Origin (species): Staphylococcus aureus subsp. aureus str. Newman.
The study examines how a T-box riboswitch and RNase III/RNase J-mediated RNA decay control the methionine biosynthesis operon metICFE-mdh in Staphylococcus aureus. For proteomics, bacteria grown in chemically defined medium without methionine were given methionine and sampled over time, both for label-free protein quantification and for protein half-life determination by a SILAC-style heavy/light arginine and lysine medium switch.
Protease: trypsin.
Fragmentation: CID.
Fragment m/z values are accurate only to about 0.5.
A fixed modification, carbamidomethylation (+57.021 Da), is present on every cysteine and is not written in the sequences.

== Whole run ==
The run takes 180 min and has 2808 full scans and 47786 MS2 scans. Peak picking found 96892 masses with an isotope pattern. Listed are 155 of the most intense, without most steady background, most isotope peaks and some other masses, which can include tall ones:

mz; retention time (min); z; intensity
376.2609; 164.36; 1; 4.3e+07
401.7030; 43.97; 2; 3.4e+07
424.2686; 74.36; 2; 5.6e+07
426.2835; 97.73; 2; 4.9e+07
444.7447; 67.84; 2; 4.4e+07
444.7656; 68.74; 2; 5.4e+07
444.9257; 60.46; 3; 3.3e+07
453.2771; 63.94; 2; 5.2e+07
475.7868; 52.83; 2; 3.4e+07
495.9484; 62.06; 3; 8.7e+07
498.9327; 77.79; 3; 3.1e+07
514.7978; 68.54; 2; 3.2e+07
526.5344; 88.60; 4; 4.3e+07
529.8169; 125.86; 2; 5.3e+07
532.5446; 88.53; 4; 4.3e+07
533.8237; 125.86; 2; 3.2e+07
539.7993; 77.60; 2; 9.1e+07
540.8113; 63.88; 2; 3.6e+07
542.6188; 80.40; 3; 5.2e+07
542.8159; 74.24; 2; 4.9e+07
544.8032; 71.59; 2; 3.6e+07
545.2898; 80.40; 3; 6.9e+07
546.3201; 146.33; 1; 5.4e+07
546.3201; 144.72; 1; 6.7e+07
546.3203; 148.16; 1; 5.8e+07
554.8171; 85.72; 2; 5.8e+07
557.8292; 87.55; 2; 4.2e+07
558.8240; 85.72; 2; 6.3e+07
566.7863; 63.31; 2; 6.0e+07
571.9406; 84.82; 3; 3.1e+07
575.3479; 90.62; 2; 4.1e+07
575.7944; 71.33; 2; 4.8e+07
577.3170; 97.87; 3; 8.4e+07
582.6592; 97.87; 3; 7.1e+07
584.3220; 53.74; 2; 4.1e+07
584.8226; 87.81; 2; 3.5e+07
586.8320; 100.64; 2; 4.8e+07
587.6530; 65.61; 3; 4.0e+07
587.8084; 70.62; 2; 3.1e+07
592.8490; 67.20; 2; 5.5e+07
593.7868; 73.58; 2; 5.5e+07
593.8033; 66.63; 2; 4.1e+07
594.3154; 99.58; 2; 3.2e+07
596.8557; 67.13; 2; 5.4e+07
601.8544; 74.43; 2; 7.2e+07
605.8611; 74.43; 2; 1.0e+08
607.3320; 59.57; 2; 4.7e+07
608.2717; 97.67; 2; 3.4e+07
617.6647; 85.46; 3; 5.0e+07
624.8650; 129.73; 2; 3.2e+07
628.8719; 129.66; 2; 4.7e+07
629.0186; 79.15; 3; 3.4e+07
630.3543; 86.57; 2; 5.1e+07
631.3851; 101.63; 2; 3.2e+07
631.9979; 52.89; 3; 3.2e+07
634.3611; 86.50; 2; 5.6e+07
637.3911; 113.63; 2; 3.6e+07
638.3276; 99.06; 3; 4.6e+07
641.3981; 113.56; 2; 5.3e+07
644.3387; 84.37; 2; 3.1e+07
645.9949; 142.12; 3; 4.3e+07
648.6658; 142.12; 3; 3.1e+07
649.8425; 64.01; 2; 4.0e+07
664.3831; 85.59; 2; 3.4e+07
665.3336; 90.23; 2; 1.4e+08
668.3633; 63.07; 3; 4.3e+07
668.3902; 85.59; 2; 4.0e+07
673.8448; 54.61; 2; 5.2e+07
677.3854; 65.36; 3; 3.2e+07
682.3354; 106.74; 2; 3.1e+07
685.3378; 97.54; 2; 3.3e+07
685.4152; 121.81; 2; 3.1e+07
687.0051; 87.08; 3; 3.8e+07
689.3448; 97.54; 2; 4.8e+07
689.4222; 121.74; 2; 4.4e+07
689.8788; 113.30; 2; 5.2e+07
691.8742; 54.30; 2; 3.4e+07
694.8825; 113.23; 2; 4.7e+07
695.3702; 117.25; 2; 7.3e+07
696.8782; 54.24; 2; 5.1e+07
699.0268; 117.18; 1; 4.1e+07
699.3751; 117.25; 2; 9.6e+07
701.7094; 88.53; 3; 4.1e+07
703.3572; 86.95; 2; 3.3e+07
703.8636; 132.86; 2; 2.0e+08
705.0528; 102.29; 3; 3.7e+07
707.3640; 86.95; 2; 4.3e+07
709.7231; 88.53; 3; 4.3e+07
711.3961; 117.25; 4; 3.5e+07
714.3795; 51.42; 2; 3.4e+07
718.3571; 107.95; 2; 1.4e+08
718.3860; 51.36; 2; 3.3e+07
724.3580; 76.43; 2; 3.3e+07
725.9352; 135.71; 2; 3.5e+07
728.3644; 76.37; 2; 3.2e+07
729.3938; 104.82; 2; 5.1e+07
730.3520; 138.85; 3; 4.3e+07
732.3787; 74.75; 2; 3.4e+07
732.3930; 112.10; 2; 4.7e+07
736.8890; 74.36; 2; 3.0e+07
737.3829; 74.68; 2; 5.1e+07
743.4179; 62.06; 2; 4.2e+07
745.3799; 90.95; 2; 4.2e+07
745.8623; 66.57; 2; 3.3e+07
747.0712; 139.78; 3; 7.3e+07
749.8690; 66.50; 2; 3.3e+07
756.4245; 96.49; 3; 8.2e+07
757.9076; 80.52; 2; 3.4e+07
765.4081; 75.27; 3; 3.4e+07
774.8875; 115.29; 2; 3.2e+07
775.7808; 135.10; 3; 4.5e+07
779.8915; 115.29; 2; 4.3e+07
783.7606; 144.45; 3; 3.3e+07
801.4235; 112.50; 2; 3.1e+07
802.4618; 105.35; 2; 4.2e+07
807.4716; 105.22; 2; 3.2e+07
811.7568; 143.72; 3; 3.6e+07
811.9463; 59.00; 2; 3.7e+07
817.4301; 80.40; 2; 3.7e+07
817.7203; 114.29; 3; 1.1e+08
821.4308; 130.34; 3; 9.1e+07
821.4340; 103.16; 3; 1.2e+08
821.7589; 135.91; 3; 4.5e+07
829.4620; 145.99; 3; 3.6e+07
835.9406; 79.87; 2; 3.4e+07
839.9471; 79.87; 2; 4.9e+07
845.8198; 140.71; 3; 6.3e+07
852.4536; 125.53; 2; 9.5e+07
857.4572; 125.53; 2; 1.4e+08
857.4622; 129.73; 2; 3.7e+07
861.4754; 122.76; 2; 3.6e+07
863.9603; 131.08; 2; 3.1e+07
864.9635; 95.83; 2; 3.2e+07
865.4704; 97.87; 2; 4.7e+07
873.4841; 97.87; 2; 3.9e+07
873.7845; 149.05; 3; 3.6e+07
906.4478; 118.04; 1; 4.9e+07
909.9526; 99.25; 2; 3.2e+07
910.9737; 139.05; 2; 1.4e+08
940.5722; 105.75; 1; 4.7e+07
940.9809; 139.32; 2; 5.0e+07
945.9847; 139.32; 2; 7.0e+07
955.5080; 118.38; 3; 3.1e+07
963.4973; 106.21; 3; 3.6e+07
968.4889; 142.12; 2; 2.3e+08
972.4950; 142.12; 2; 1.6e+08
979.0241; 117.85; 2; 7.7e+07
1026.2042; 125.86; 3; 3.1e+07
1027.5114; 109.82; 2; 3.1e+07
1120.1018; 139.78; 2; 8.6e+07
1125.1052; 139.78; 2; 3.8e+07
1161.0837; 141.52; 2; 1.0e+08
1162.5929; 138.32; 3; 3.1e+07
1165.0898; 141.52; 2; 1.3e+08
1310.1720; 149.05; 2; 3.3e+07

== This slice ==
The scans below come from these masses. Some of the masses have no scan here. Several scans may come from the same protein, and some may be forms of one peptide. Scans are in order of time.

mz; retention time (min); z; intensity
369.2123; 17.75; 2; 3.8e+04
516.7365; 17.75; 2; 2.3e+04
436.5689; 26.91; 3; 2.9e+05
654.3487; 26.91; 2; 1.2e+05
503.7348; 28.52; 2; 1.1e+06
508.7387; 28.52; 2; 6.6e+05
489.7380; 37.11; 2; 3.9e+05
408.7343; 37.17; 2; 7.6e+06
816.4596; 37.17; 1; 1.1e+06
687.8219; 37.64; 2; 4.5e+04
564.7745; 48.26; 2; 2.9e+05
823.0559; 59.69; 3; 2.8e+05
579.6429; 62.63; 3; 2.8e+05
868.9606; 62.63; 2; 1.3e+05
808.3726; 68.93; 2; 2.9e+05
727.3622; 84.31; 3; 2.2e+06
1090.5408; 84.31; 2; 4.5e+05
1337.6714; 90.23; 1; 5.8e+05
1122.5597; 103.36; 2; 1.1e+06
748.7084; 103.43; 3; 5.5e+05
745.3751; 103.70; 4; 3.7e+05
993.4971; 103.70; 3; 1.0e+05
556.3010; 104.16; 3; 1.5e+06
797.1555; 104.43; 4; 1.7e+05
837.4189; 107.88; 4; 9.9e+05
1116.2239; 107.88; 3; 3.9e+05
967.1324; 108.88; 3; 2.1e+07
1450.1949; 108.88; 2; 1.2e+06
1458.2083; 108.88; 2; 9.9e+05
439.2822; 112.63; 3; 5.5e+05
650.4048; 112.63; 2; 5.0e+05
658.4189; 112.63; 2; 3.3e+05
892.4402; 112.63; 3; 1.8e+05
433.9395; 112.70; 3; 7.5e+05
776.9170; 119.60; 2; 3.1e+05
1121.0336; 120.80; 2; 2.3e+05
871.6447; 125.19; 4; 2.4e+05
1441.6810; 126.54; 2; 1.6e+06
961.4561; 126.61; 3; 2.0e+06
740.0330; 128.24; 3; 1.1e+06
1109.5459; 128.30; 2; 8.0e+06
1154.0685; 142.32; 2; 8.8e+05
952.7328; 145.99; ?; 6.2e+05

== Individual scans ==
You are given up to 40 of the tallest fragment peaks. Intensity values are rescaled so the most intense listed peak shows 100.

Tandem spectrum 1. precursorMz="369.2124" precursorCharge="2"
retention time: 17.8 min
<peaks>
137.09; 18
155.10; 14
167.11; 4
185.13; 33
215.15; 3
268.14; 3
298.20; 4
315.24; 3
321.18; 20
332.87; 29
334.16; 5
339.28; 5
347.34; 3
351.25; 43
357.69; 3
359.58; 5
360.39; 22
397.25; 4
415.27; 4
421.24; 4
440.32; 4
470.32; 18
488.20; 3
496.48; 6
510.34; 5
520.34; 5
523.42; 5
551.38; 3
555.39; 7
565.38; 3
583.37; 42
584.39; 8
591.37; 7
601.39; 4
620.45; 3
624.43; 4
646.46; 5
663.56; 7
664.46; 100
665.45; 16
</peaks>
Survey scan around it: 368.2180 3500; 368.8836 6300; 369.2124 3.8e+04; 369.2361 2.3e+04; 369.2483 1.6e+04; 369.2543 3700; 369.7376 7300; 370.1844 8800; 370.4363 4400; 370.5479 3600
Proposed peptide: none found

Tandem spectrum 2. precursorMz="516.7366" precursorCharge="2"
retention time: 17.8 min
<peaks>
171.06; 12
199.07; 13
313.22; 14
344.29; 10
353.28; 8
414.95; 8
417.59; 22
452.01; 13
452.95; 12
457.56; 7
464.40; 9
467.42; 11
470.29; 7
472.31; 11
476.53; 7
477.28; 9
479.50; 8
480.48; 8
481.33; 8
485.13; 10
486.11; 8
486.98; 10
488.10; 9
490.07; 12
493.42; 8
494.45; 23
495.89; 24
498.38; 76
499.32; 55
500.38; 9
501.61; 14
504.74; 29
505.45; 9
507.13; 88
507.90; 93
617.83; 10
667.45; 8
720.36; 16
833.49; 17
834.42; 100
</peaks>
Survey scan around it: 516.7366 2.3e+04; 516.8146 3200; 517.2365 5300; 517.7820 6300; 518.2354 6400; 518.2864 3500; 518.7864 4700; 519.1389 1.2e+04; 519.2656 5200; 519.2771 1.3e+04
Proposed peptide: VVNDDM(+15.99)TGR(+10.01)
Probability: 98%
From: Protein/nucleic acid deglycase HchA (hchA, A6QEK3)
Annotated peaks: {"834.42": "y7", "507.90": "p-H2O^2+", "720.36": "y6", "313.22": "b3", "199.07": "b2", "490.07": "y4", "171.06": "a2", "472.31": "y4-H2O", "467.42": "y8^2+"}

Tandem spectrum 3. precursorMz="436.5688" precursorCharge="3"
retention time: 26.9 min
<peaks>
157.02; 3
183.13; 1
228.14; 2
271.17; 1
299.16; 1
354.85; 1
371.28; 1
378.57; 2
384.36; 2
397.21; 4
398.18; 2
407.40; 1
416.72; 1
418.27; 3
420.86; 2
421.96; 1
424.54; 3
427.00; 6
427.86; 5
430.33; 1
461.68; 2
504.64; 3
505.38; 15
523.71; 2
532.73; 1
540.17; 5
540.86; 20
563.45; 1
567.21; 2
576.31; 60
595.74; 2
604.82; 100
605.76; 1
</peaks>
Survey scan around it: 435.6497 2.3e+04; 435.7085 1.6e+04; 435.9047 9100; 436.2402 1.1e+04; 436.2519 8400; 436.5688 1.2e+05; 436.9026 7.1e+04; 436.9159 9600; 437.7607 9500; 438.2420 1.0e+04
Proposed peptide: VGAASETELK(+8.01)ER(+10.01)
Probability: 99%
From: Chaperonin GroEL (groEL, A6QIM7)
Annotated peaks: {"604.82": "y11^2+", "576.31": "y10^2+", "540.86": "y9^2+", "505.38": "y8^2+", "397.21": "y6^2+", "157.02": "b2", "228.14": "b3"}

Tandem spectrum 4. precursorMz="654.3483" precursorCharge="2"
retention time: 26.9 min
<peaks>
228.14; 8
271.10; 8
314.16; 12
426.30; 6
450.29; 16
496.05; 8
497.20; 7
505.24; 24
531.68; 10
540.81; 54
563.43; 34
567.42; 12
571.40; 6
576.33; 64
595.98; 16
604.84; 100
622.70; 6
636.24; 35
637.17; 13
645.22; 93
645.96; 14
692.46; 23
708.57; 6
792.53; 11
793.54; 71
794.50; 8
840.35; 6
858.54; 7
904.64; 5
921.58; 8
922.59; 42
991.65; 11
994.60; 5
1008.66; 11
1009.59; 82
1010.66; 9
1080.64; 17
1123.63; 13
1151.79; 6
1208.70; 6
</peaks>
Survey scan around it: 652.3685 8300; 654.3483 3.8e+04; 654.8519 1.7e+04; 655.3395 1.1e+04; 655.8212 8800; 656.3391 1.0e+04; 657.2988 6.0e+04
The same neutral mass as scan 3, at another charge and at about the same time. Shared peaks include scan 3's b3, y8^2+, y9^2+, y10^2+ and y11^2+.
Proposed peptide: VGAASETELK(+8.01)ER(+10.01)
Probability: 99%
From: Chaperonin GroEL (groEL, A6QIM7)
Annotated peaks: {"604.84": "y11^2+", "645.22": "p-H2O^2+", "1009.59": "y8", "793.54": "y6", "576.33": "y10^2+", "540.81": "y9^2+", "922.59": "y7", "563.43": "y4", "505.24": "y8^2+", "692.46": "y5", "1080.64": "y9", "450.29": "y3", "595.98": "y11-H2O^2+", "1123.63": "b11", "567.42": "y10-H2O^2+", "314.16": "y2", "991.65": "y8-H2O", "1010.66": "y8 isotope", "228.14": "b3", "271.10": "a4", "794.50": "y6 isotope", "858.54": "b9", "840.35": "b9-H2O", "1151.79": "y10", "1208.70": "y11", "904.64": "y7-H2O", "994.60": "b10"}

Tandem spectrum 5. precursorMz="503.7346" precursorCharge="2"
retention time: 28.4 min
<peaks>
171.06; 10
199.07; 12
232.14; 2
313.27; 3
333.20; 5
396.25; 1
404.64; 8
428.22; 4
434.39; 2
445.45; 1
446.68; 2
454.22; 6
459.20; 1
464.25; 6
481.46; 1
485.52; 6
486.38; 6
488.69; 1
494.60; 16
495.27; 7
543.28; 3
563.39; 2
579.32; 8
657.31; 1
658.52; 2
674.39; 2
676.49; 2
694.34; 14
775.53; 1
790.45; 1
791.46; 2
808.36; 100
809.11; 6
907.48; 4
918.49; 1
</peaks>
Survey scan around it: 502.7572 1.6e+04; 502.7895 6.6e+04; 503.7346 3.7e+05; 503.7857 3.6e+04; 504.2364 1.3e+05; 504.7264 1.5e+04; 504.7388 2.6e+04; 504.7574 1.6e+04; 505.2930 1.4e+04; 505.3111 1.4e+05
Relative to scan 2, the neutral mass is about 26.00 Da lighter. Shared peaks include scan 2's b2 and b3. Moved by the same mass, divided by the ion's charge: that scan's y4 to 464.25, y6 to 694.34, y7 to 808.36, y8^2+ to 454.22.
Proposed peptide: VVNDDMTGR
Probability: 99%
From: Protein/nucleic acid deglycase HchA (hchA, A6QEK3)
Annotated peaks: {"808.36": "y7", "494.60": "p-H2O^2+", "694.34": "y6", "199.07": "b2", "171.06": "a2", "404.64": "y7^2+", "579.32": "y5", "454.22": "y8^2+", "464.25": "y4", "333.20": "y3", "907.48": "y8", "428.22": "b4", "313.27": "b3", "543.28": "b5", "791.46": "y7-NH3", "232.14": "y2", "657.31": "b6-NH3"}

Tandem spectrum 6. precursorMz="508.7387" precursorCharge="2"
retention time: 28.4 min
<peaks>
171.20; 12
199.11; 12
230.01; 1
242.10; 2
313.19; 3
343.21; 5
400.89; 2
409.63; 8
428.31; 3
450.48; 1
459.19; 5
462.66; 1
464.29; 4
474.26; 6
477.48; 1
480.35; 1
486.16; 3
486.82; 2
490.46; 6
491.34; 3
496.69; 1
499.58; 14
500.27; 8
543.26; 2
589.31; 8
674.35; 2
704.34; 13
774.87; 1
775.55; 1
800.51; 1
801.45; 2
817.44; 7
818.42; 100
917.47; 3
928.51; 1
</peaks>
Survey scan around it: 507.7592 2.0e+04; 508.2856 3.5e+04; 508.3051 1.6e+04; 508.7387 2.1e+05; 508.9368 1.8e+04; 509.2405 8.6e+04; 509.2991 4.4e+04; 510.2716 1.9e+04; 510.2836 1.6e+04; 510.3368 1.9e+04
Against scan 5, this peptide measures about 10.01 Da heavier. Shared peaks include that scan's b2, b3, b4 and b5. Moved by the same mass: that scan's y2 to 242.10, y3 to 343.21, y4 to 474.26, y5 to 589.31, y6 to 704.34.
Proposed peptide: VVNDDMTGR(+10.01)
Probability: 99%
From: Protein/nucleic acid deglycase HchA (hchA, A6QEK3)
Annotated peaks: {"818.42": "y7", "499.58": "p-H2O^2+", "704.34": "y6", "199.11": "b2", "171.20": "a2", "589.31": "y5", "409.63": "y7^2+", "474.26": "y4", "459.19": "y8^2+", "343.21": "y3", "428.31": "b4", "917.47": "y8", "313.19": "b3", "543.26": "b5", "242.10": "y2", "400.89": "y7-H2O^2+", "801.45": "y7-NH3", "674.35": "b6"}

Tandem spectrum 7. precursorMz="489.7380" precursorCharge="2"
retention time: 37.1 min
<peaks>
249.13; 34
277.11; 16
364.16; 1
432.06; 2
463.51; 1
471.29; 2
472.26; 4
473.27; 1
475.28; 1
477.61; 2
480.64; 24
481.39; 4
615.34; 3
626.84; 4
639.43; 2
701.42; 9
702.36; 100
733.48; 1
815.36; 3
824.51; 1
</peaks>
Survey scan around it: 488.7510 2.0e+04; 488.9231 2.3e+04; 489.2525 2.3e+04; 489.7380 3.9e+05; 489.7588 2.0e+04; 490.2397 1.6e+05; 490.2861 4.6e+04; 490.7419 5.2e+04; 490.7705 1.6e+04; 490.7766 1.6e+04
Proposed peptide: YISEAMEK(+8.01)
Probability: 99%
From: Chaperonin GroEL (groEL, A6QIM7)
Annotated peaks: {"702.36": "y6", "249.13": "a2", "480.64": "p-H2O^2+", "277.11": "b2", "615.34": "y5", "815.36": "y7", "364.16": "b3"}

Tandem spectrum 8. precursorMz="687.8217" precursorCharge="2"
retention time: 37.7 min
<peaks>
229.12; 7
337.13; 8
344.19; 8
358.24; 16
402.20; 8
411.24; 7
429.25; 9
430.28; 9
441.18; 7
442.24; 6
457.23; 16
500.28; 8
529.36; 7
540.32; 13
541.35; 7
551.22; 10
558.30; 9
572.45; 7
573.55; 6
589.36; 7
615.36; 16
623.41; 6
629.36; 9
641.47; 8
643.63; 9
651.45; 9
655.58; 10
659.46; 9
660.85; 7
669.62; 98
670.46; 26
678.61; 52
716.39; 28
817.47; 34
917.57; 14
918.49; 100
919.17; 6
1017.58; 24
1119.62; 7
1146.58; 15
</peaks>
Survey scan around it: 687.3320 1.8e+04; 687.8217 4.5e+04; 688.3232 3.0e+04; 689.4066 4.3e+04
Proposed peptide: IDEVTTSEEDTK(+8.01)
Probability: 99%
From: Uncharacterized protein (NWMN_1278, A0A0H3K8J2)
Annotated peaks: {"918.49": "y8", "678.61": "p-H2O^2+", "817.47": "y7", "716.39": "y6", "1017.58": "y9", "457.23": "b4", "358.24": "b3", "1146.58": "y10", "540.32": "b5-H2O", "659.46": "b6", "558.30": "b5", "629.36": "y5", "429.25": "a4", "641.47": "b6-H2O", "500.28": "y4", "229.12": "b2", "1119.62": "b10"}

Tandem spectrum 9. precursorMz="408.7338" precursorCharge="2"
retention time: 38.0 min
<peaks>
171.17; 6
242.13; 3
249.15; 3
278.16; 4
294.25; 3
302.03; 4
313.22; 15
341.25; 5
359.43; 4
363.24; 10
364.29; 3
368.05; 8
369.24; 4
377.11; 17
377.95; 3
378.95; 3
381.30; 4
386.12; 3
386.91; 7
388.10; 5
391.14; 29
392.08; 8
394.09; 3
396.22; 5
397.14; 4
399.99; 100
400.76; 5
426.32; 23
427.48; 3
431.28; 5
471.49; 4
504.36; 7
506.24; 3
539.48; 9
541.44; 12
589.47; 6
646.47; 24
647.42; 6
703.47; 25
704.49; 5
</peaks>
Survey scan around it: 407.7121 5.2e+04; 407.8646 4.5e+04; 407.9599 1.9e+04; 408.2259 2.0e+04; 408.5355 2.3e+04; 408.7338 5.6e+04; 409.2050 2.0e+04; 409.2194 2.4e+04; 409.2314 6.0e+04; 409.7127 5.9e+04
Proposed peptide: IGGYIAGR(+10.01)
Probability: 99%
From: Uncharacterized protein (NWMN_1215, A0A0H3K8C2)
Annotated peaks: {"399.99": "p-H2O^2+", "391.14": "b4", "703.47": "y7", "646.47": "y6", "426.32": "y4", "313.22": "y3", "363.24": "a4", "392.08": "b4 isotope", "504.36": "b5", "171.17": "b2", "647.42": "y6 isotope", "589.47": "y5", "704.49": "y7 isotope", "427.48": "y4 isotope", "242.13": "y2"}

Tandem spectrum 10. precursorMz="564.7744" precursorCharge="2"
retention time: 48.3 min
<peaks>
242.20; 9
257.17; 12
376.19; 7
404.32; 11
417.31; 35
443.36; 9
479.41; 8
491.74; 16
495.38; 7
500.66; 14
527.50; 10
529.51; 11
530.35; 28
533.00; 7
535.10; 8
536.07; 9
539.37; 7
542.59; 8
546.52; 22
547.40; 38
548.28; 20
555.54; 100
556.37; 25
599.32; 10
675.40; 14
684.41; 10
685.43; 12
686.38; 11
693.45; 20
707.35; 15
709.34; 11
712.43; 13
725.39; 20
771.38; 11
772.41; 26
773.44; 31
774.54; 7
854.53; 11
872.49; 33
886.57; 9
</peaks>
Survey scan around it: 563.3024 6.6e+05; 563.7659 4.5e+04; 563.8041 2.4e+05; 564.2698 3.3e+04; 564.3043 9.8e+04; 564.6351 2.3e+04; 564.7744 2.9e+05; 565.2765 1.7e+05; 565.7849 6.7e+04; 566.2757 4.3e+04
Proposed peptide: IEISENEER(+10.01)
Probability: 60%
Alternatives: another sequence or form (prob. 40%)
From: DNA-binding protein Spo0J-like protein (NCTC6133_00998, A0A380DM14), if the peptide is right
Annotated peaks: {"555.54": "p-H2O^2+", "773.44": "y6", "886.57": "y7", "443.36": "y3 or b4", "774.54": "y6 isotope", "539.37": "y4-H2O"}

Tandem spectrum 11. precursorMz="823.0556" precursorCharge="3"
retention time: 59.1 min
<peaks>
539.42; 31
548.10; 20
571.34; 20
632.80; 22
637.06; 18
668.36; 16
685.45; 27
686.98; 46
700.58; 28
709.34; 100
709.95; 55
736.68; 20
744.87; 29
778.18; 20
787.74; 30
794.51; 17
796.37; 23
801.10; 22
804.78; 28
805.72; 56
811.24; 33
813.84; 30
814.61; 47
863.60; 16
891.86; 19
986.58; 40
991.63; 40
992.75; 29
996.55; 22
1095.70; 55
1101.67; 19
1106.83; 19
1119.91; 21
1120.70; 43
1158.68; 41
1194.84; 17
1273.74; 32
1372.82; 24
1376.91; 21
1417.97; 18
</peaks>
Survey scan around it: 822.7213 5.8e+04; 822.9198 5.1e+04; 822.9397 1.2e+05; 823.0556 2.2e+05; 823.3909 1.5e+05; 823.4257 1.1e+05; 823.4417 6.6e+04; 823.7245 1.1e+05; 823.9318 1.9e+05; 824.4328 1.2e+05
Proposed peptide: VEVTK(+8.01)DNTTVVDGDGDENSIDAR(+10.01)
Probability: 99%
From: Chaperonin GroEL (groEL, A6QIM7)
Annotated peaks: {"1095.70": "b10", "814.61": "y7", "686.98": "y13^2+", "1158.68": "y11", "986.58": "y9", "1273.74": "y12", "685.45": "y6", "1372.82": "y13", "996.55": "b9", "571.34": "y5", "736.68": "y14^2+", "778.18": "y15-H2O^2+", "1106.83": "b21^2+", "891.86": "b17^2+", "1101.67": "y10", "794.51": "b7", "1194.84": "b11"}

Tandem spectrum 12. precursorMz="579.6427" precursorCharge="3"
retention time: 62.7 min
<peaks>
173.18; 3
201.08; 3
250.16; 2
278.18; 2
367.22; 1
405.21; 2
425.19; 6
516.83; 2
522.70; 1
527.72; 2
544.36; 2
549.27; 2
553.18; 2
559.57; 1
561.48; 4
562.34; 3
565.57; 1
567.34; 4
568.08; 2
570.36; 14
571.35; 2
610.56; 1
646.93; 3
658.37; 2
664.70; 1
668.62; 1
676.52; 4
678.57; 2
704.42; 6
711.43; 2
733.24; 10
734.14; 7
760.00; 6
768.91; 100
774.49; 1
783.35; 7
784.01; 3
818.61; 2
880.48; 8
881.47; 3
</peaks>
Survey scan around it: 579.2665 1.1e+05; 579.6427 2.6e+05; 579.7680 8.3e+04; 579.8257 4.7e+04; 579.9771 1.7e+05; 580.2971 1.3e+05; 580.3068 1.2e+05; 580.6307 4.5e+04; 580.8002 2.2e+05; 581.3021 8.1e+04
Proposed peptide: TVEDNR(+10.01)TSLTDQVLK(+8.01)
Probability: 99%
From: Protein DltD (dltD, A0A0H3K6Z5)
Annotated peaks: {"768.91": "y13^2+", "760.00": "y13-H2O^2+", "704.42": "y12^2+", "201.08": "b2", "173.18": "a2", "646.93": "y11^2+", "818.61": "y14^2+", "711.43": "y6"}

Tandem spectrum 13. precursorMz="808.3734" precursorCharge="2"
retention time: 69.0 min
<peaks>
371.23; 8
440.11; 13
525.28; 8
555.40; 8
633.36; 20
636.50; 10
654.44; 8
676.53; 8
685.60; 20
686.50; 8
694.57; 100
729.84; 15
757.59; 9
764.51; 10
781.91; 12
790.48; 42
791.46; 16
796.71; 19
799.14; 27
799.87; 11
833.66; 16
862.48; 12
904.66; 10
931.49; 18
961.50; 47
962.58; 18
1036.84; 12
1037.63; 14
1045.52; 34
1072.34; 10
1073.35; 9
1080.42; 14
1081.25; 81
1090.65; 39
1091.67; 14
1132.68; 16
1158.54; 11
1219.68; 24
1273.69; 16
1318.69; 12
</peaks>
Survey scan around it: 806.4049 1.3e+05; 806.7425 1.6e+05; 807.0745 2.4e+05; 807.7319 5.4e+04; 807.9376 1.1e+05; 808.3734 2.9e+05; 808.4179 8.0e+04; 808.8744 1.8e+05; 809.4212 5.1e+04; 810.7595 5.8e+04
Proposed peptide: EGGVDLNDCTLASEK(+8.01)
Probability: 99%
From: Ribosome maturation factor RimP (rimP, A6QGG5)
Annotated peaks: {"1045.52": "y9", "685.60": "b7", "931.49": "y8", "1273.69": "y11", "440.11": "b5-H2O", "1158.54": "y10", "686.50": "b7 isotope", "371.23": "y3", "555.40": "y5"}

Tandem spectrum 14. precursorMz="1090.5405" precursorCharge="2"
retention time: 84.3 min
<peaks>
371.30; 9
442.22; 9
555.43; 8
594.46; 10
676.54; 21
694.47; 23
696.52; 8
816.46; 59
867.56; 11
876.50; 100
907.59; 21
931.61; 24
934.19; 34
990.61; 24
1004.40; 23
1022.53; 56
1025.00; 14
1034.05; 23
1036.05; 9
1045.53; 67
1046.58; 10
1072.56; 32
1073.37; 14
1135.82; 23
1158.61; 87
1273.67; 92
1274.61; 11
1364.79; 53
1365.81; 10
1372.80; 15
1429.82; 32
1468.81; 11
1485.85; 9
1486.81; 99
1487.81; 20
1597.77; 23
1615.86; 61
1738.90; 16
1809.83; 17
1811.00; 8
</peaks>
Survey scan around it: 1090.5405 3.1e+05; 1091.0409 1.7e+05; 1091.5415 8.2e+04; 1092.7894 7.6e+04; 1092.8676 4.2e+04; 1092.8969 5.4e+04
Compared with scan 13, this peptide measures about 564.33 Da heavier. The peaks in common include scan 13's y3, y5, y8, y9, y10 and y11.
Proposed peptide: ISIDK(+8.01)EGGVDLNDCTLASEK(+8.01)
Probability: 99%
From: Ribosome maturation factor RimP (rimP, A6QGG5)
Annotated peaks: {"876.50": "y16^2+", "1486.81": "y14", "1273.67": "y11", "1158.61": "y10", "1045.53": "y9", "1615.86": "y15", "816.46": "y7", "1022.53": "b10", "1364.79": "b13", "934.19": "y17^2+", "1429.82": "y13", "931.61": "y8", "990.61": "y18^2+", "1034.05": "y19^2+", "1135.82": "b11", "1597.77": "y15-H2O", "694.47": "b6", "907.59": "b9", "676.54": "b6-H2O", "1487.81": "y14 isotope", "1809.83": "b17", "1738.90": "b16", "1372.80": "y12", "1274.61": "y11 isotope", "867.56": "y16-H2O^2+", "1468.81": "y14-H2O", "1046.58": "y9 isotope", "1365.81": "b13 isotope", "371.30": "y3", "442.22": "y4", "1811.00": "b17 isotope", "555.43": "y5"}

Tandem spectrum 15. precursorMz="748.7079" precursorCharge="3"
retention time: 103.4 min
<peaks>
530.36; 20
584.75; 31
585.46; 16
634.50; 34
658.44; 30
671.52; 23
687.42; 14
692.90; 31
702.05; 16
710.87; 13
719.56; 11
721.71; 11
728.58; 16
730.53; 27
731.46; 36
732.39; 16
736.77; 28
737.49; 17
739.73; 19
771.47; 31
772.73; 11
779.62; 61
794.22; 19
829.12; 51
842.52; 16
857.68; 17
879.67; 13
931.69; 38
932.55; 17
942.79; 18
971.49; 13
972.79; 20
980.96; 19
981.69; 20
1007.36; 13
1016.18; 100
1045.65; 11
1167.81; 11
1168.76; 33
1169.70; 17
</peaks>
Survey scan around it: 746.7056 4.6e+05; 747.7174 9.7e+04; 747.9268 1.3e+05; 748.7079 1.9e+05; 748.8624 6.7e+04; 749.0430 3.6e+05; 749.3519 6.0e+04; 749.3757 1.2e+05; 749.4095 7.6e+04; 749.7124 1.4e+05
Proposed peptide: TLTGINSPSGDTEEAIQFVEK(+8.01)
Probability: 90%
From: Uncharacterized protein (NWMN_1278, A0A0H3K8J2)
Annotated peaks: {"779.62": "y14^2+", "931.69": "b18^2+", "692.90": "b14-H2O^2+", "771.47": "y6", "658.44": "y5", "530.36": "y4", "980.96": "b19^2+", "794.22": "b16^2+", "737.49": "b15^2+", "728.58": "b15-H2O^2+", "842.52": "y7", "702.05": "b14^2+", "687.42": "b7 or y12^2+", "971.49": "y8", "1045.65": "b20^2+"}

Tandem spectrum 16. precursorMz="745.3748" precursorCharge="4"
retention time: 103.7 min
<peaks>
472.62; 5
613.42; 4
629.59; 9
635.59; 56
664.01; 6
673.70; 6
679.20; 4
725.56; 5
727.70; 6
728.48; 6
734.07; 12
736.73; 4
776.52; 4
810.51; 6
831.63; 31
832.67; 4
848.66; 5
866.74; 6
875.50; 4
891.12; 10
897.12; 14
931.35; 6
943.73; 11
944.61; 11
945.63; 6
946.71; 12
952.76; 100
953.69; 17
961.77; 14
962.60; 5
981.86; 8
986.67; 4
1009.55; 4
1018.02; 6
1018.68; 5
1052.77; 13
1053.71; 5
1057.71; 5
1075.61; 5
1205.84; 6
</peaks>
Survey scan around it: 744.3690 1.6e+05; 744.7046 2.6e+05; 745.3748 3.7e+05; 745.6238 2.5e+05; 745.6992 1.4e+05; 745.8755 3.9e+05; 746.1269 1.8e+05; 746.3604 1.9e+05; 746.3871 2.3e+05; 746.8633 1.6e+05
Proposed peptide: AAGADVQYVSIPSNGVWYDHIGIDK(+8.01)ER(+10.01)
Probability: 90%
From: Protein DltD (dltD, A0A0H3K6Z5)
Annotated peaks: {"952.76": "y16^2+", "635.59": "y16^3+", "1052.77": "y18^2+", "943.73": "y16-H2O^2+", "1075.61": "b11", "848.66": "y7", "725.56": "y11^2+", "613.42": "b7", "776.52": "b8", "875.50": "b9"}

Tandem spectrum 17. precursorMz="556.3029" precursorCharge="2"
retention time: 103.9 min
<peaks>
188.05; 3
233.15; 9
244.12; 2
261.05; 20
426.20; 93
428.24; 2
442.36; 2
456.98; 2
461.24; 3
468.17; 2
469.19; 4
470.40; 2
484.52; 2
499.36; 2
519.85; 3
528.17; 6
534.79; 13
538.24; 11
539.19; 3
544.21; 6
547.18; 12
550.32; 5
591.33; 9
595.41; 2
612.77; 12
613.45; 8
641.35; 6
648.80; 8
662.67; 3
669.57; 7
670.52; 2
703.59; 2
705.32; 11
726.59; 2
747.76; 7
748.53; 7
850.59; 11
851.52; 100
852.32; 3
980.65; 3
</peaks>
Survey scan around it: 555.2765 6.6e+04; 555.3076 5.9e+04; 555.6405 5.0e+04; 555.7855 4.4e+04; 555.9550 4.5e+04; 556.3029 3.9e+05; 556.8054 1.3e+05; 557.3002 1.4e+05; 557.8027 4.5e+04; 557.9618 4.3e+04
Proposed peptide: MEPILEMIK(+8.01)
Probability: 95%
From: Uncharacterized protein (NWMN_1278, A0A0H3K8J2)
Annotated peaks: {"851.52": "y7", "426.20": "y7^2+", "261.05": "b2", "547.18": "p-H2O^2+", "233.15": "a2", "528.17": "y4", "641.35": "y5", "980.65": "y8"}

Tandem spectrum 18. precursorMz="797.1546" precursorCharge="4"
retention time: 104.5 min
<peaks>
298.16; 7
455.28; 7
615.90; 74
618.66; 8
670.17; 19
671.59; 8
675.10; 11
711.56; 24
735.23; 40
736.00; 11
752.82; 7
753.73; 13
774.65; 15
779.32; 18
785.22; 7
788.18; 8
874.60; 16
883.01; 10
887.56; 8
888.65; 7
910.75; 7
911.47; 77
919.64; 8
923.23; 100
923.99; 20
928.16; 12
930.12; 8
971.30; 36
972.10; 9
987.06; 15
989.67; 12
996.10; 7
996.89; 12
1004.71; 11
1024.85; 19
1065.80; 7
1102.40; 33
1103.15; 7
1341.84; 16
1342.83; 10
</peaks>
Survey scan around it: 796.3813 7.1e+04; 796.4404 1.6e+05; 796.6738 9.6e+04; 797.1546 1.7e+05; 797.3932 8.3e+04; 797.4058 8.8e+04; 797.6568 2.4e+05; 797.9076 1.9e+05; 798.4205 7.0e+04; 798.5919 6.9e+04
Proposed peptide: INNIPYK(+8.01)VDIYPYYGSDASAALHAGADIR(+10.01)
Probability: 90%
From: Uncharacterized protein (NWMN_1278, A0A0H3K8J2)
Annotated peaks: {"923.23": "y18^2+", "911.47": "b15^2+ or y25^3+", "615.90": "y18^3+", "711.56": "y15^2+", "670.17": "y19^3+", "1024.85": "y28^3+", "779.32": "y22^3+", "1341.84": "b11", "987.06": "y27^3+", "1004.71": "y19^2+ or y10", "1342.83": "b11 isotope", "883.01": "b14^2+", "671.59": "b11^2+", "455.28": "b4", "298.16": "y2", "1065.80": "b9"}

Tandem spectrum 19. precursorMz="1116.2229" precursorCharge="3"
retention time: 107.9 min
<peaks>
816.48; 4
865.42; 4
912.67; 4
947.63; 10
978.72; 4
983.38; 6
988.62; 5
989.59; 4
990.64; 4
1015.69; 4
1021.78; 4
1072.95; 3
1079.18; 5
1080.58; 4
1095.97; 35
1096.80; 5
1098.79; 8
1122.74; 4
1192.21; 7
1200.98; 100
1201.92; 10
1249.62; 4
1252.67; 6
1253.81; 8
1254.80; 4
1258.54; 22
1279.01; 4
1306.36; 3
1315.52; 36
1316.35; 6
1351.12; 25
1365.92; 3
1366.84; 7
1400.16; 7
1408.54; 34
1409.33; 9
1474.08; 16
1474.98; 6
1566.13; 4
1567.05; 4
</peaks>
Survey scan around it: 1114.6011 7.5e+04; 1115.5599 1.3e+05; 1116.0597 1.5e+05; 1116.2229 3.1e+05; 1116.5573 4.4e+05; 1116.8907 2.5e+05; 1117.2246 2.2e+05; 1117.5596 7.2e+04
Proposed peptide: ISEAMDANDPIPEMYYLDVASPGAER(+10.01)PIK(+8.01)K(+8.01)
Probability: 90%
From: Ribosome maturation factor RimP (rimP, A6QGG5)
Annotated peaks: {"1200.98": "y21^2+", "1315.52": "y23^2+", "1095.97": "y19^2+", "1408.54": "y25^2+", "1351.12": "y24^2+", "1258.54": "y22^2+", "1474.08": "y26^2+", "947.63": "b9", "1021.78": "y9"}

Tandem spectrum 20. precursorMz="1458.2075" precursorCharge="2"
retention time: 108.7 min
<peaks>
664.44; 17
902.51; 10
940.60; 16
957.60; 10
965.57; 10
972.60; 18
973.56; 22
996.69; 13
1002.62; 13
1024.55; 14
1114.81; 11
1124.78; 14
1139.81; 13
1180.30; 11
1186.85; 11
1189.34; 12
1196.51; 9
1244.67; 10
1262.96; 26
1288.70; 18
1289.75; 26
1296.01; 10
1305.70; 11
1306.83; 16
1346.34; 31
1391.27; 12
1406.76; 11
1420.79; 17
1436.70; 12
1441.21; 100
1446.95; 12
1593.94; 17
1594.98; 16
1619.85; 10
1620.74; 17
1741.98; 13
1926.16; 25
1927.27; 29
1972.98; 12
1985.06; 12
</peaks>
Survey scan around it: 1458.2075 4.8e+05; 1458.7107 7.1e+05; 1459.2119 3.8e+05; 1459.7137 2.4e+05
Proposed peptide: QPTPDK(+8.01)AEDNAFFPSPYSLSQYTAPK(+8.01)
Probability: 60%
Alternatives: another sequence or form (prob. 40%)
From: Protein/nucleic acid deglycase HchA (hchA, A6QEK3), if the peptide is right
Annotated peaks: {"1927.27": "y17 isotope", "1262.96": "y11", "1926.16": "y17", "973.56": "b9-NH3", "972.60": "b9-H2O", "1593.94": "y14", "1594.98": "y14 isotope", "1002.62": "y9", "1446.95": "y13", "1189.34": "y21^2+", "1180.30": "y21-H2O^2+", "1305.70": "b12-NH3", "957.60": "b17^2+"}

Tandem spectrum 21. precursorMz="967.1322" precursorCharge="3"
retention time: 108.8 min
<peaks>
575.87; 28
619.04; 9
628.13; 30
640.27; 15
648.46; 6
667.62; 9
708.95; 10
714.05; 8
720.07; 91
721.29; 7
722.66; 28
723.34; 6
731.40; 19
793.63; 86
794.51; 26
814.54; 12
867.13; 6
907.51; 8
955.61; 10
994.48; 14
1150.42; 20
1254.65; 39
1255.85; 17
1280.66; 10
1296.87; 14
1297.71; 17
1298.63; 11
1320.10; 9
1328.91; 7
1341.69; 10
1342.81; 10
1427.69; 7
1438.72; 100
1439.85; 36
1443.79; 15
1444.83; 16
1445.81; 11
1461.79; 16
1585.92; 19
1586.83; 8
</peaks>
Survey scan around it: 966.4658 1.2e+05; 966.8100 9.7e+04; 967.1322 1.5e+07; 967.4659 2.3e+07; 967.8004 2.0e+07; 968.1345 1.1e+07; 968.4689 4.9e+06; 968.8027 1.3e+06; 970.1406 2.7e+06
Proposed peptide: QPTPDKAEDNAFFPSPYSLSQYTAPK
Probability: 90%
From: Protein/nucleic acid deglycase HchA (hchA, A6QEK3)
Annotated peaks: {"1438.72": "y13", "720.07": "y13^2+", "793.63": "y14^2+", "1254.65": "y11", "1439.85": "y13 isotope", "628.13": "y11^2+", "722.66": "b13-H2O^2+", "1150.42": "b11-NH3", "1585.92": "y14", "731.40": "b13^2+", "1297.71": "b12-NH3", "1461.79": "b13", "1443.79": "b13-H2O", "994.48": "y9", "814.54": "b15-H2O^2+", "1298.63": "b12-NH3 isotope", "1342.81": "y12 isotope", "1341.69": "y12", "667.62": "b6", "907.51": "y8", "1586.83": "y14 isotope", "867.13": "y15^2+"}

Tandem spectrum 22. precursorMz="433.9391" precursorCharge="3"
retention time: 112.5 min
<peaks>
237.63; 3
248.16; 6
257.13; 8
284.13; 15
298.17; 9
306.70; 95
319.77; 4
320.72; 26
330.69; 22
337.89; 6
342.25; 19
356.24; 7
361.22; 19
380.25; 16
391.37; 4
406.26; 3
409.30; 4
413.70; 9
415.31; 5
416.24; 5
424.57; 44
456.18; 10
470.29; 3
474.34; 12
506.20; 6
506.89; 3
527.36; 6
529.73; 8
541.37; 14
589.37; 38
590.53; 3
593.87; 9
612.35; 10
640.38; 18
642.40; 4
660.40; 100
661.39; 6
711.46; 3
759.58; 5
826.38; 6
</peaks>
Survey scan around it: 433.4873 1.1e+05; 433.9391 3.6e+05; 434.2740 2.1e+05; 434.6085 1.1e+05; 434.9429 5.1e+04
Proposed peptide: LKWLVADLLTK
Probability: 99%
From: Protein/nucleic acid deglycase HchA (hchA, A6QEK3)
Annotated peaks: {"660.40": "y6", "589.37": "y5", "320.72": "b5^2+", "330.69": "y6^2+", "361.22": "y3", "640.38": "b5", "380.25": "y7^2+", "541.37": "b4", "474.34": "y4", "413.70": "b7^2+", "593.87": "y10^2+", "529.73": "y9^2+", "356.24": "b6^2+", "248.16": "y2", "661.39": "y6 isotope", "826.38": "b7", "759.58": "y7", "642.40": "y6-H2O", "470.29": "b8^2+", "711.46": "b6", "237.63": "y4^2+", "590.53": "y5 isotope"}

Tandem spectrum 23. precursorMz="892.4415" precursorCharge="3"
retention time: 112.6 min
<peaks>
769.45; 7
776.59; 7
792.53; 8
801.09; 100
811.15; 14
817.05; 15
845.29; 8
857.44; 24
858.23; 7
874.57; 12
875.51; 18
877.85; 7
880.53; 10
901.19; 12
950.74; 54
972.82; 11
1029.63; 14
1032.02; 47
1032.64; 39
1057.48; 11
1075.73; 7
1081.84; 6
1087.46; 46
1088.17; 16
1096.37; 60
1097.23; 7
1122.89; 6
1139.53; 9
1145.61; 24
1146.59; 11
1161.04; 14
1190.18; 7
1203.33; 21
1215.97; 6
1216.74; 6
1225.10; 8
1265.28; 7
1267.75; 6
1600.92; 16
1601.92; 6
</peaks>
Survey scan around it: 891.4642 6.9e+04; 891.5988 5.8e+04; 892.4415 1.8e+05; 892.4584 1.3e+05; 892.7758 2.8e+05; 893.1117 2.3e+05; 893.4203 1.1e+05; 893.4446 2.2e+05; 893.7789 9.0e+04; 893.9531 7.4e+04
Against scan 16, this peptide measures about 303.17 Da lighter. Recurring here: scan 16's b8, b9 and b11. Shifted by that mass, divided by the ion's charge: scan 16's y16^2+ to 801.09 (y14^2+ here), y18^2+ to 901.19 (y16^2+ here).
Proposed peptide: AAGADVQYVSIPSNGVWYDHIGIDK
Probability: 90%
From: Protein DltD (dltD, A0A0H3K6Z5)
Annotated peaks: {"801.09": "y14^2+", "1096.37": "y19^2+", "950.74": "y17^2+", "1032.02": "y18^2+", "1145.61": "y20^2+", "857.44": "b9-H2O or y15^2+", "1203.33": "y21^2+", "875.51": "b9", "1600.92": "y14", "901.19": "y16^2+", "845.29": "y23^3+", "776.59": "b8", "1265.28": "b24^2+", "1075.73": "b11", "1122.89": "b21^2+", "1601.92": "y14 isotope"}

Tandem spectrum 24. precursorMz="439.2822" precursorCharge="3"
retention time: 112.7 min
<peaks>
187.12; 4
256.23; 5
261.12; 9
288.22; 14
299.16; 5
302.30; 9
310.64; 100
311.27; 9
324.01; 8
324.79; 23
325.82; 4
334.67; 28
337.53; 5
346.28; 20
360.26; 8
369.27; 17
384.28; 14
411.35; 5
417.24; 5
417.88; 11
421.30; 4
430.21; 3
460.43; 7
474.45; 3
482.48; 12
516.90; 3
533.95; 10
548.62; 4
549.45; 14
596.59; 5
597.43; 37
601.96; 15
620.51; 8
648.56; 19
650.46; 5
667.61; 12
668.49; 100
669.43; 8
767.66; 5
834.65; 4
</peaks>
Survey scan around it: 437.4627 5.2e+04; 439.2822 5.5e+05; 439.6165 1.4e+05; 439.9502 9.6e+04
Proposed peptide: LK(+8.01)WLVADLLTK(+8.01)
Probability: 99%
From: Protein/nucleic acid deglycase HchA (hchA, A6QEK3)
Annotated peaks: {"668.49": "y6", "597.43": "y5", "334.67": "y6^2+", "324.79": "b5^2+", "648.56": "b5", "369.27": "y3", "601.96": "y10^2+", "384.28": "y7^2+", "549.45": "b4", "482.48": "y4", "417.88": "b7^2+", "533.95": "y9^2+", "360.26": "b6^2+", "669.43": "y6 isotope", "650.46": "y6-H2O", "299.16": "y5^2+", "767.66": "y7", "256.23": "y2", "834.65": "b7", "474.45": "b8^2+"}

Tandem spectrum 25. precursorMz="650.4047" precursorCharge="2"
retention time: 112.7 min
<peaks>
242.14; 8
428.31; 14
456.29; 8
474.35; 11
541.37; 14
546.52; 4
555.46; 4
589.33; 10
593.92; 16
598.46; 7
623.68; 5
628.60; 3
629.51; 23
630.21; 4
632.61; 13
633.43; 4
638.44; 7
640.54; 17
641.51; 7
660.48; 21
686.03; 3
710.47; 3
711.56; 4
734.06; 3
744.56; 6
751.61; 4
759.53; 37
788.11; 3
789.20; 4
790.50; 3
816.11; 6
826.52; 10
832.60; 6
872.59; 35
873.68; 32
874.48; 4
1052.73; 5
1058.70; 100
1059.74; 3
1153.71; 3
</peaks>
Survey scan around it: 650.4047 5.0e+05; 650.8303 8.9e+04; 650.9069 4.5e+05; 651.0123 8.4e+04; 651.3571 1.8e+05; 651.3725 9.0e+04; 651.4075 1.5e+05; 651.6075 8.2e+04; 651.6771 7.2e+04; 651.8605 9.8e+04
The same neutral mass as scan 22, at another charge and at about the same time. The peaks in common include that scan's b5, b6, b7, y4, y5, y6, y7 and y10^2+.
Proposed peptide: LKWLVADLLTK
Probability: 99%
From: Protein/nucleic acid deglycase HchA (hchA, A6QEK3)
Annotated peaks: {"1058.70": "y9", "759.53": "y7", "872.59": "y8", "660.48": "y6", "640.54": "b5", "593.92": "y10^2+", "541.37": "b4", "428.31": "b3", "474.35": "y4", "826.52": "b7", "589.33": "y5", "242.14": "b2", "456.29": "y4-H2O", "1052.73": "b9", "711.56": "b6", "1059.74": "y9 isotope", "1153.71": "b10"}

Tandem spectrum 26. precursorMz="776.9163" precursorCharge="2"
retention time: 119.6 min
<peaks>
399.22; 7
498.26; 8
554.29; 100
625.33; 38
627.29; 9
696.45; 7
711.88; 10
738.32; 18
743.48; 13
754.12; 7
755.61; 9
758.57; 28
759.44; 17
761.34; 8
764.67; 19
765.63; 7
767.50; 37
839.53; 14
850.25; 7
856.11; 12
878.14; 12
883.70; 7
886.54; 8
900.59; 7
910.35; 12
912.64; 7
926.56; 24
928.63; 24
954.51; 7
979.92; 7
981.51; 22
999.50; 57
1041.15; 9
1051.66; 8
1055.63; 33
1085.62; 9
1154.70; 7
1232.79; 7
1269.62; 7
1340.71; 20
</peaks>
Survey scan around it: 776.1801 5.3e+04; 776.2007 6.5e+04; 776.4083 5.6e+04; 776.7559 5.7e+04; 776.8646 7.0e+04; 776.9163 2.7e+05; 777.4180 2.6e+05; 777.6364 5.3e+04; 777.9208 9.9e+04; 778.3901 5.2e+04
Proposed peptide: IVADVESTLAPYFK
Probability: 99%
From: Uncharacterized protein (NWMN_1215, A0A0H3K8C2)
Annotated peaks: {"554.29": "y4", "999.50": "b10", "625.33": "y5", "767.50": "p-H2O^2+", "1055.63": "y9", "926.56": "y8", "928.63": "b9", "981.51": "b10-H2O", "1340.71": "y12", "738.32": "y6", "839.53": "y7", "910.35": "b9-H2O", "627.29": "b6", "498.26": "b5", "900.59": "a9", "1154.70": "y10", "696.45": "b7-H2O", "1269.62": "y11", "399.22": "b4"}

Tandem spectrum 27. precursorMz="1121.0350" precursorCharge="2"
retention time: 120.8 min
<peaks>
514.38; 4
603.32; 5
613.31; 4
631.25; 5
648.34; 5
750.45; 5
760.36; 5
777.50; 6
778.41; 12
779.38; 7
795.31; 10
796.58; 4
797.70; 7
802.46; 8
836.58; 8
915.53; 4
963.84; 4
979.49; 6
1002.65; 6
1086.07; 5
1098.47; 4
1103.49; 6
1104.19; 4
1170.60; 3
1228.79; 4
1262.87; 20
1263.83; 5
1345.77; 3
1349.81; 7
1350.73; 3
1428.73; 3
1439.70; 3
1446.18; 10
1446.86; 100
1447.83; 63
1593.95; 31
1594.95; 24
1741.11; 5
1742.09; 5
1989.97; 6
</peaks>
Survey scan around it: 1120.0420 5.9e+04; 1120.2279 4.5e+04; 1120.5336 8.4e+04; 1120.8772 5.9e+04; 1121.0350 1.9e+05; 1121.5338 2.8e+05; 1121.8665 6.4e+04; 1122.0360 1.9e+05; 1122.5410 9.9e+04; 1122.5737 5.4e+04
Proposed peptide: AEDNAFFPSPYSLSQYTAPK(+8.01)
Probability: 99%
From: Protein/nucleic acid deglycase HchA (hchA, A6QEK3)
Annotated peaks: {"1446.86": "y13", "1447.83": "y13 isotope", "1593.95": "y14", "1594.95": "y14 isotope", "1262.87": "y11", "778.41": "b7-NH3", "795.31": "b7", "802.46": "y7", "779.38": "b7-NH3 isotope", "1349.81": "y12", "797.70": "y14^2+", "777.50": "b7-H2O", "1989.97": "b18", "979.49": "b9", "1002.65": "y9", "1263.83": "y11 isotope", "631.25": "b6-NH3", "1742.09": "y15 isotope", "648.34": "b6", "1741.11": "y15", "963.84": "y17^2+", "915.53": "y8", "1428.73": "y13-H2O", "1439.70": "b13", "1350.73": "y12 isotope"}

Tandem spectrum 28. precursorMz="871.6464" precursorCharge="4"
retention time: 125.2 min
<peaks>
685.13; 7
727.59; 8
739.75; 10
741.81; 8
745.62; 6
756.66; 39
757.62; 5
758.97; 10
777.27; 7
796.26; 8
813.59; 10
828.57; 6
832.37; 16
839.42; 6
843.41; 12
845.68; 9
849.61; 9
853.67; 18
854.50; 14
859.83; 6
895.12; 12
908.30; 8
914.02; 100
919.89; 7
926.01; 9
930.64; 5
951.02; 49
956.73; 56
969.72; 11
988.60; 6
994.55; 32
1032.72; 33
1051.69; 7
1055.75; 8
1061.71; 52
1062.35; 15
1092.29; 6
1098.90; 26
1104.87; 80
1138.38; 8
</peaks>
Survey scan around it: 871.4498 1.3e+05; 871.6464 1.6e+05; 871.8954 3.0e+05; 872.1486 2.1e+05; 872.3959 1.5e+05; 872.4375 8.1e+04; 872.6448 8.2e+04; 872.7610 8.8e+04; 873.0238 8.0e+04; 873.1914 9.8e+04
Proposed peptide: ATESDLQGSTGYGYDDFGRDHLEEIYAQAFK
Probability: 90%
From: Uncharacterized protein (NWMN_1215, A0A0H3K8C2)
Annotated peaks: {"914.02": "y24^3+", "1104.87": "y29^3+", "956.73": "y25^3+", "1061.71": "y28^3+", "1032.72": "y27^3+", "994.55": "y26^3+", "832.37": "y21^3+", "969.72": "y8 or y16^2+", "739.75": "y18^3+", "1138.38": "y30^3+"}

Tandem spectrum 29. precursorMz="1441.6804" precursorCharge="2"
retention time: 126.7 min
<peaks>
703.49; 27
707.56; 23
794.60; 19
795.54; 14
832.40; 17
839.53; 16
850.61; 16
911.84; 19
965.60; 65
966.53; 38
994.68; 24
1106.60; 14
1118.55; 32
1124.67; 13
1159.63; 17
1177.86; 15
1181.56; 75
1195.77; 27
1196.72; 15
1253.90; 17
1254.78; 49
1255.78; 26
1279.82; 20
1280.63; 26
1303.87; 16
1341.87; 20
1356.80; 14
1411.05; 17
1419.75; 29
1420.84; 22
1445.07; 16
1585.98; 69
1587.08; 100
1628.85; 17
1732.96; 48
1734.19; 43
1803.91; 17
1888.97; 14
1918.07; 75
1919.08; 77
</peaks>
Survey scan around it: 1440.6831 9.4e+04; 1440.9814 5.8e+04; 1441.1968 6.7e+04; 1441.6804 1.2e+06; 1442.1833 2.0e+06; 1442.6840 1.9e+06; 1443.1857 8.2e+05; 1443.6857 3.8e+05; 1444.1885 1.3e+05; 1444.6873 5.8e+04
Compared with scan 21, the neutral mass is about 17.03 Da lighter. Shared peaks include that scan's y9, y11, y12 and y14.
Proposed peptide: (-17.03)-QPTPDKAEDNAFFPSPYSLSQYTAPK
Probability: 90%
From: Protein/nucleic acid deglycase HchA (hchA, A6QEK3)
Annotated peaks: {"1919.08": "y17 isotope", "1181.56": "y21^2+", "1918.07": "y17", "1585.98": "y14", "965.60": "b9", "1254.78": "y11", "1732.96": "y15", "966.53": "b9 isotope", "703.49": "b7-H2O", "1255.78": "y11 isotope", "1280.63": "b12-NH3", "994.68": "y9", "707.56": "y6", "1279.82": "b12-H2O", "1341.87": "y12", "794.60": "y7", "1628.85": "b15", "1803.91": "y16", "832.40": "b8-H2O", "850.61": "b8", "1888.97": "b17"}

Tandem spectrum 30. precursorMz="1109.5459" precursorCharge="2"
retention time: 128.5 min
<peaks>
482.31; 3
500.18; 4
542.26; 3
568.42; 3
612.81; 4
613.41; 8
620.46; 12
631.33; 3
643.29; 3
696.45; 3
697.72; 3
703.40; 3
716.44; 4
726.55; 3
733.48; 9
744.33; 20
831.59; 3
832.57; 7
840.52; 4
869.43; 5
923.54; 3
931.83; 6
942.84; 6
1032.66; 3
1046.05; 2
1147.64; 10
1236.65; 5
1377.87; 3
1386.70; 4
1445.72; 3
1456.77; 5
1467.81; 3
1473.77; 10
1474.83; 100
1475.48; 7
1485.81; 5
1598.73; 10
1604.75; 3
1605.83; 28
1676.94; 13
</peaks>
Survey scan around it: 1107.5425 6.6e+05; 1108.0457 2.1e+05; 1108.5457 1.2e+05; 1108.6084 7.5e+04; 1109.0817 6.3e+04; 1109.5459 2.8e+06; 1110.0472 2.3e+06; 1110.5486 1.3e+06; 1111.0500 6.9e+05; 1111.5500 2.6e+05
Proposed peptide: LELWAMPTEDEAVISTYNK(+8.01)
Probability: 99%
From: Protein/nucleic acid deglycase HchA (hchA, A6QEK3)
Annotated peaks: {"1474.83": "y13", "1605.83": "y14", "744.33": "b6", "1676.94": "y15", "620.46": "y5", "1598.73": "b14", "1147.64": "y10", "733.48": "y6", "613.41": "b5", "832.57": "y7", "1456.77": "y13-H2O", "1485.81": "b13", "1386.70": "b12", "1467.81": "b13-H2O", "1032.66": "y9", "542.26": "b4", "1377.87": "y12", "726.55": "b6-H2O"}

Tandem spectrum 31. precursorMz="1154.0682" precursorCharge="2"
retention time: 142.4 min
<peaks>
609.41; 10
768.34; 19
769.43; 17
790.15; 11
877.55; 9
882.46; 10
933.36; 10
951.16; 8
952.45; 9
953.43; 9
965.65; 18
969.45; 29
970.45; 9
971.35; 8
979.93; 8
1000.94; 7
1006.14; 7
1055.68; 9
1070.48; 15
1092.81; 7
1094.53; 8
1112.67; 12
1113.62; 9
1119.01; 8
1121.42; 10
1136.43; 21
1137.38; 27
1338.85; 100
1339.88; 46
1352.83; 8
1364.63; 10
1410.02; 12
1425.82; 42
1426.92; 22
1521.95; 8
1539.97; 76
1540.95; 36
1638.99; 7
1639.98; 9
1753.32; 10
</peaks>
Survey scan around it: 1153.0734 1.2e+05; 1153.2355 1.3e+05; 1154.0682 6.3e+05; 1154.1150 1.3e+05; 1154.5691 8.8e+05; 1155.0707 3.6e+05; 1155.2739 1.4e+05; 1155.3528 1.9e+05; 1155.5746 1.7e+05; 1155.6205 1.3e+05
Proposed peptide: DYEFNVNSPEFQDLELLVK(+8.01)
Probability: 90%
From: Protein DltD (dltD, A0A0H3K6Z5)
Annotated peaks: {"1338.85": "y11", "1539.97": "y13", "1339.88": "y11 isotope", "1425.82": "y12", "1540.95": "y13 isotope", "969.45": "b8", "1426.92": "y12 isotope", "768.34": "b6", "965.65": "y8", "1112.67": "y9", "882.46": "b7", "609.41": "y5", "1113.62": "y9 isotope", "1639.98": "y14 isotope", "970.45": "b8 isotope", "952.45": "b8-NH3", "1521.95": "y13-H2O", "1006.14": "y17-H2O^2+", "1638.99": "y14"}

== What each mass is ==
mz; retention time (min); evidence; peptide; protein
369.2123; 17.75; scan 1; unknown; -
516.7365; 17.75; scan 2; VVNDDM(+15.99)TGR(+10.01); hchA
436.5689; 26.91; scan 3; VGAASETELK(+8.01)ER(+10.01); groEL
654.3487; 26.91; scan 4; VGAASETELK(+8.01)ER(+10.01); groEL
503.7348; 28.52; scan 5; VVNDDMTGR; hchA
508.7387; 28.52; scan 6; VVNDDMTGR(+10.01); hchA
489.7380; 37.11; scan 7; YISEAMEK(+8.01); groEL
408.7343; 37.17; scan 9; IGGYIAGR(+10.01); Uncharacterized protein (A0A0H3K8C2)
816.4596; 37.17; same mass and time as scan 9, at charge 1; IGGYIAGR(+10.01); Uncharacterized protein (A0A0H3K8C2)
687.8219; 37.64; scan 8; IDEVTTSEEDTK(+8.01); Uncharacterized protein (A0A0H3K8J2)
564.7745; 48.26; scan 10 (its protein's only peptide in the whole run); IEISENEER(+10.01) (uncertain); DNA-binding protein Spo0J-like protein (A0A380DM14), if the peptide is right (rests on one peptide)
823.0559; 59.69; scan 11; VEVTK(+8.01)DNTTVVDGDGDENSIDAR(+10.01); groEL
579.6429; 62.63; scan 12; TVEDNR(+10.01)TSLTDQVLK(+8.01); dltD
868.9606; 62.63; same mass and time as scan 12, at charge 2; TVEDNR(+10.01)TSLTDQVLK(+8.01); dltD
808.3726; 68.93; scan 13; EGGVDLNDCTLASEK(+8.01); rimP
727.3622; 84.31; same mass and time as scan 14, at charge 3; ISIDK(+8.01)EGGVDLNDCTLASEK(+8.01); rimP
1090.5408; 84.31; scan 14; ISIDK(+8.01)EGGVDLNDCTLASEK(+8.01); rimP
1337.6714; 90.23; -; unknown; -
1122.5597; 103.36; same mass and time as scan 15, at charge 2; TLTGINSPSGDTEEAIQFVEK(+8.01); Uncharacterized protein (A0A0H3K8J2)
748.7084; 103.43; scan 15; TLTGINSPSGDTEEAIQFVEK(+8.01); Uncharacterized protein (A0A0H3K8J2)
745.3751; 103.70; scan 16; AAGADVQYVSIPSNGVWYDHIGIDK(+8.01)ER(+10.01); dltD
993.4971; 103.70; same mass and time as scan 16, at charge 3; AAGADVQYVSIPSNGVWYDHIGIDK(+8.01)ER(+10.01); dltD
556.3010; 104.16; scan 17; MEPILEMIK(+8.01); Uncharacterized protein (A0A0H3K8J2)
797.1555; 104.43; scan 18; INNIPYK(+8.01)VDIYPYYGSDASAALHAGADIR(+10.01); Uncharacterized protein (A0A0H3K8J2)
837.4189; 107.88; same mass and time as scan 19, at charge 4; ISEAMDANDPIPEMYYLDVASPGAER(+10.01)PIK(+8.01)K(+8.01); rimP
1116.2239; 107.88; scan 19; ISEAMDANDPIPEMYYLDVASPGAER(+10.01)PIK(+8.01)K(+8.01); rimP
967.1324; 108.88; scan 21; QPTPDKAEDNAFFPSPYSLSQYTAPK; hchA
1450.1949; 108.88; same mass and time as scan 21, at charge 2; QPTPDKAEDNAFFPSPYSLSQYTAPK; hchA
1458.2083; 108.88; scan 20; QPTPDK(+8.01)AEDNAFFPSPYSLSQYTAPK(+8.01) (uncertain); hchA, if the peptide is right
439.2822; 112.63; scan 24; LK(+8.01)WLVADLLTK(+8.01); hchA
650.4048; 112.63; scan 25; LKWLVADLLTK; hchA
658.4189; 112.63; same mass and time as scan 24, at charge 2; LK(+8.01)WLVADLLTK(+8.01); hchA
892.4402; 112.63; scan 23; AAGADVQYVSIPSNGVWYDHIGIDK; dltD
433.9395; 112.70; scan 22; LKWLVADLLTK; hchA
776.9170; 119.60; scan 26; IVADVESTLAPYFK; Uncharacterized protein (A0A0H3K8C2)
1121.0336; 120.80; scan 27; AEDNAFFPSPYSLSQYTAPK(+8.01); hchA
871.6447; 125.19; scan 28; ATESDLQGSTGYGYDDFGRDHLEEIYAQAFK; Uncharacterized protein (A0A0H3K8C2)
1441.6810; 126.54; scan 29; (-17.03)-QPTPDKAEDNAFFPSPYSLSQYTAPK; hchA
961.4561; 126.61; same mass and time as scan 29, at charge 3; (-17.03)-QPTPDKAEDNAFFPSPYSLSQYTAPK; hchA
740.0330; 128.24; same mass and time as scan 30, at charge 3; LELWAMPTEDEAVISTYNK(+8.01); hchA
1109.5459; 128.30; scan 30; LELWAMPTEDEAVISTYNK(+8.01); hchA
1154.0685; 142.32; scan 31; DYEFNVNSPEFQDLELLVK(+8.01); dltD
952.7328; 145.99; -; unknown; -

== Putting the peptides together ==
- Scans 2, 5, 6, 21, 22, 24, 25, 27, 29 and 30: 5 peptides of Protein/nucleic acid deglycase HchA (hchA, A6QEK3). These scans cover residues 11-36, 108-126, 235-245 and 250-258 of its 292 residues. Scan 20 may belong here too.
- Scans 3, 4, 7 and 11: 3 peptides of Chaperonin GroEL (groEL, A6QIM7). These scans cover residues 159-166, 321-343 and 379-390 of its 538 residues.
- Scans 8, 15, 17 and 18: 4 peptides of Uncharacterized protein (NWMN_1278, A0A0H3K8J2). These scans cover residues 1-30, 141-152 and 277-305 of its 343 residues.
- Scans 9, 26 and 28: 3 peptides of Uncharacterized protein (NWMN_1215, A0A0H3K8C2). These scans cover residues 7-20, 42-72 and 234-241 of its 412 residues.
- Scans 12, 16, 23 and 31: 4 peptides of Protein DltD (dltD, A0A0H3K6Z5). These scans cover residues 35-49, 276-294 and 298-324 of its 391 residues.
- Scans 13, 14 and 19: 3 peptides of Ribosome maturation factor RimP (rimP, A6QGG5). These scans cover residues 39-88 of its 155 residues.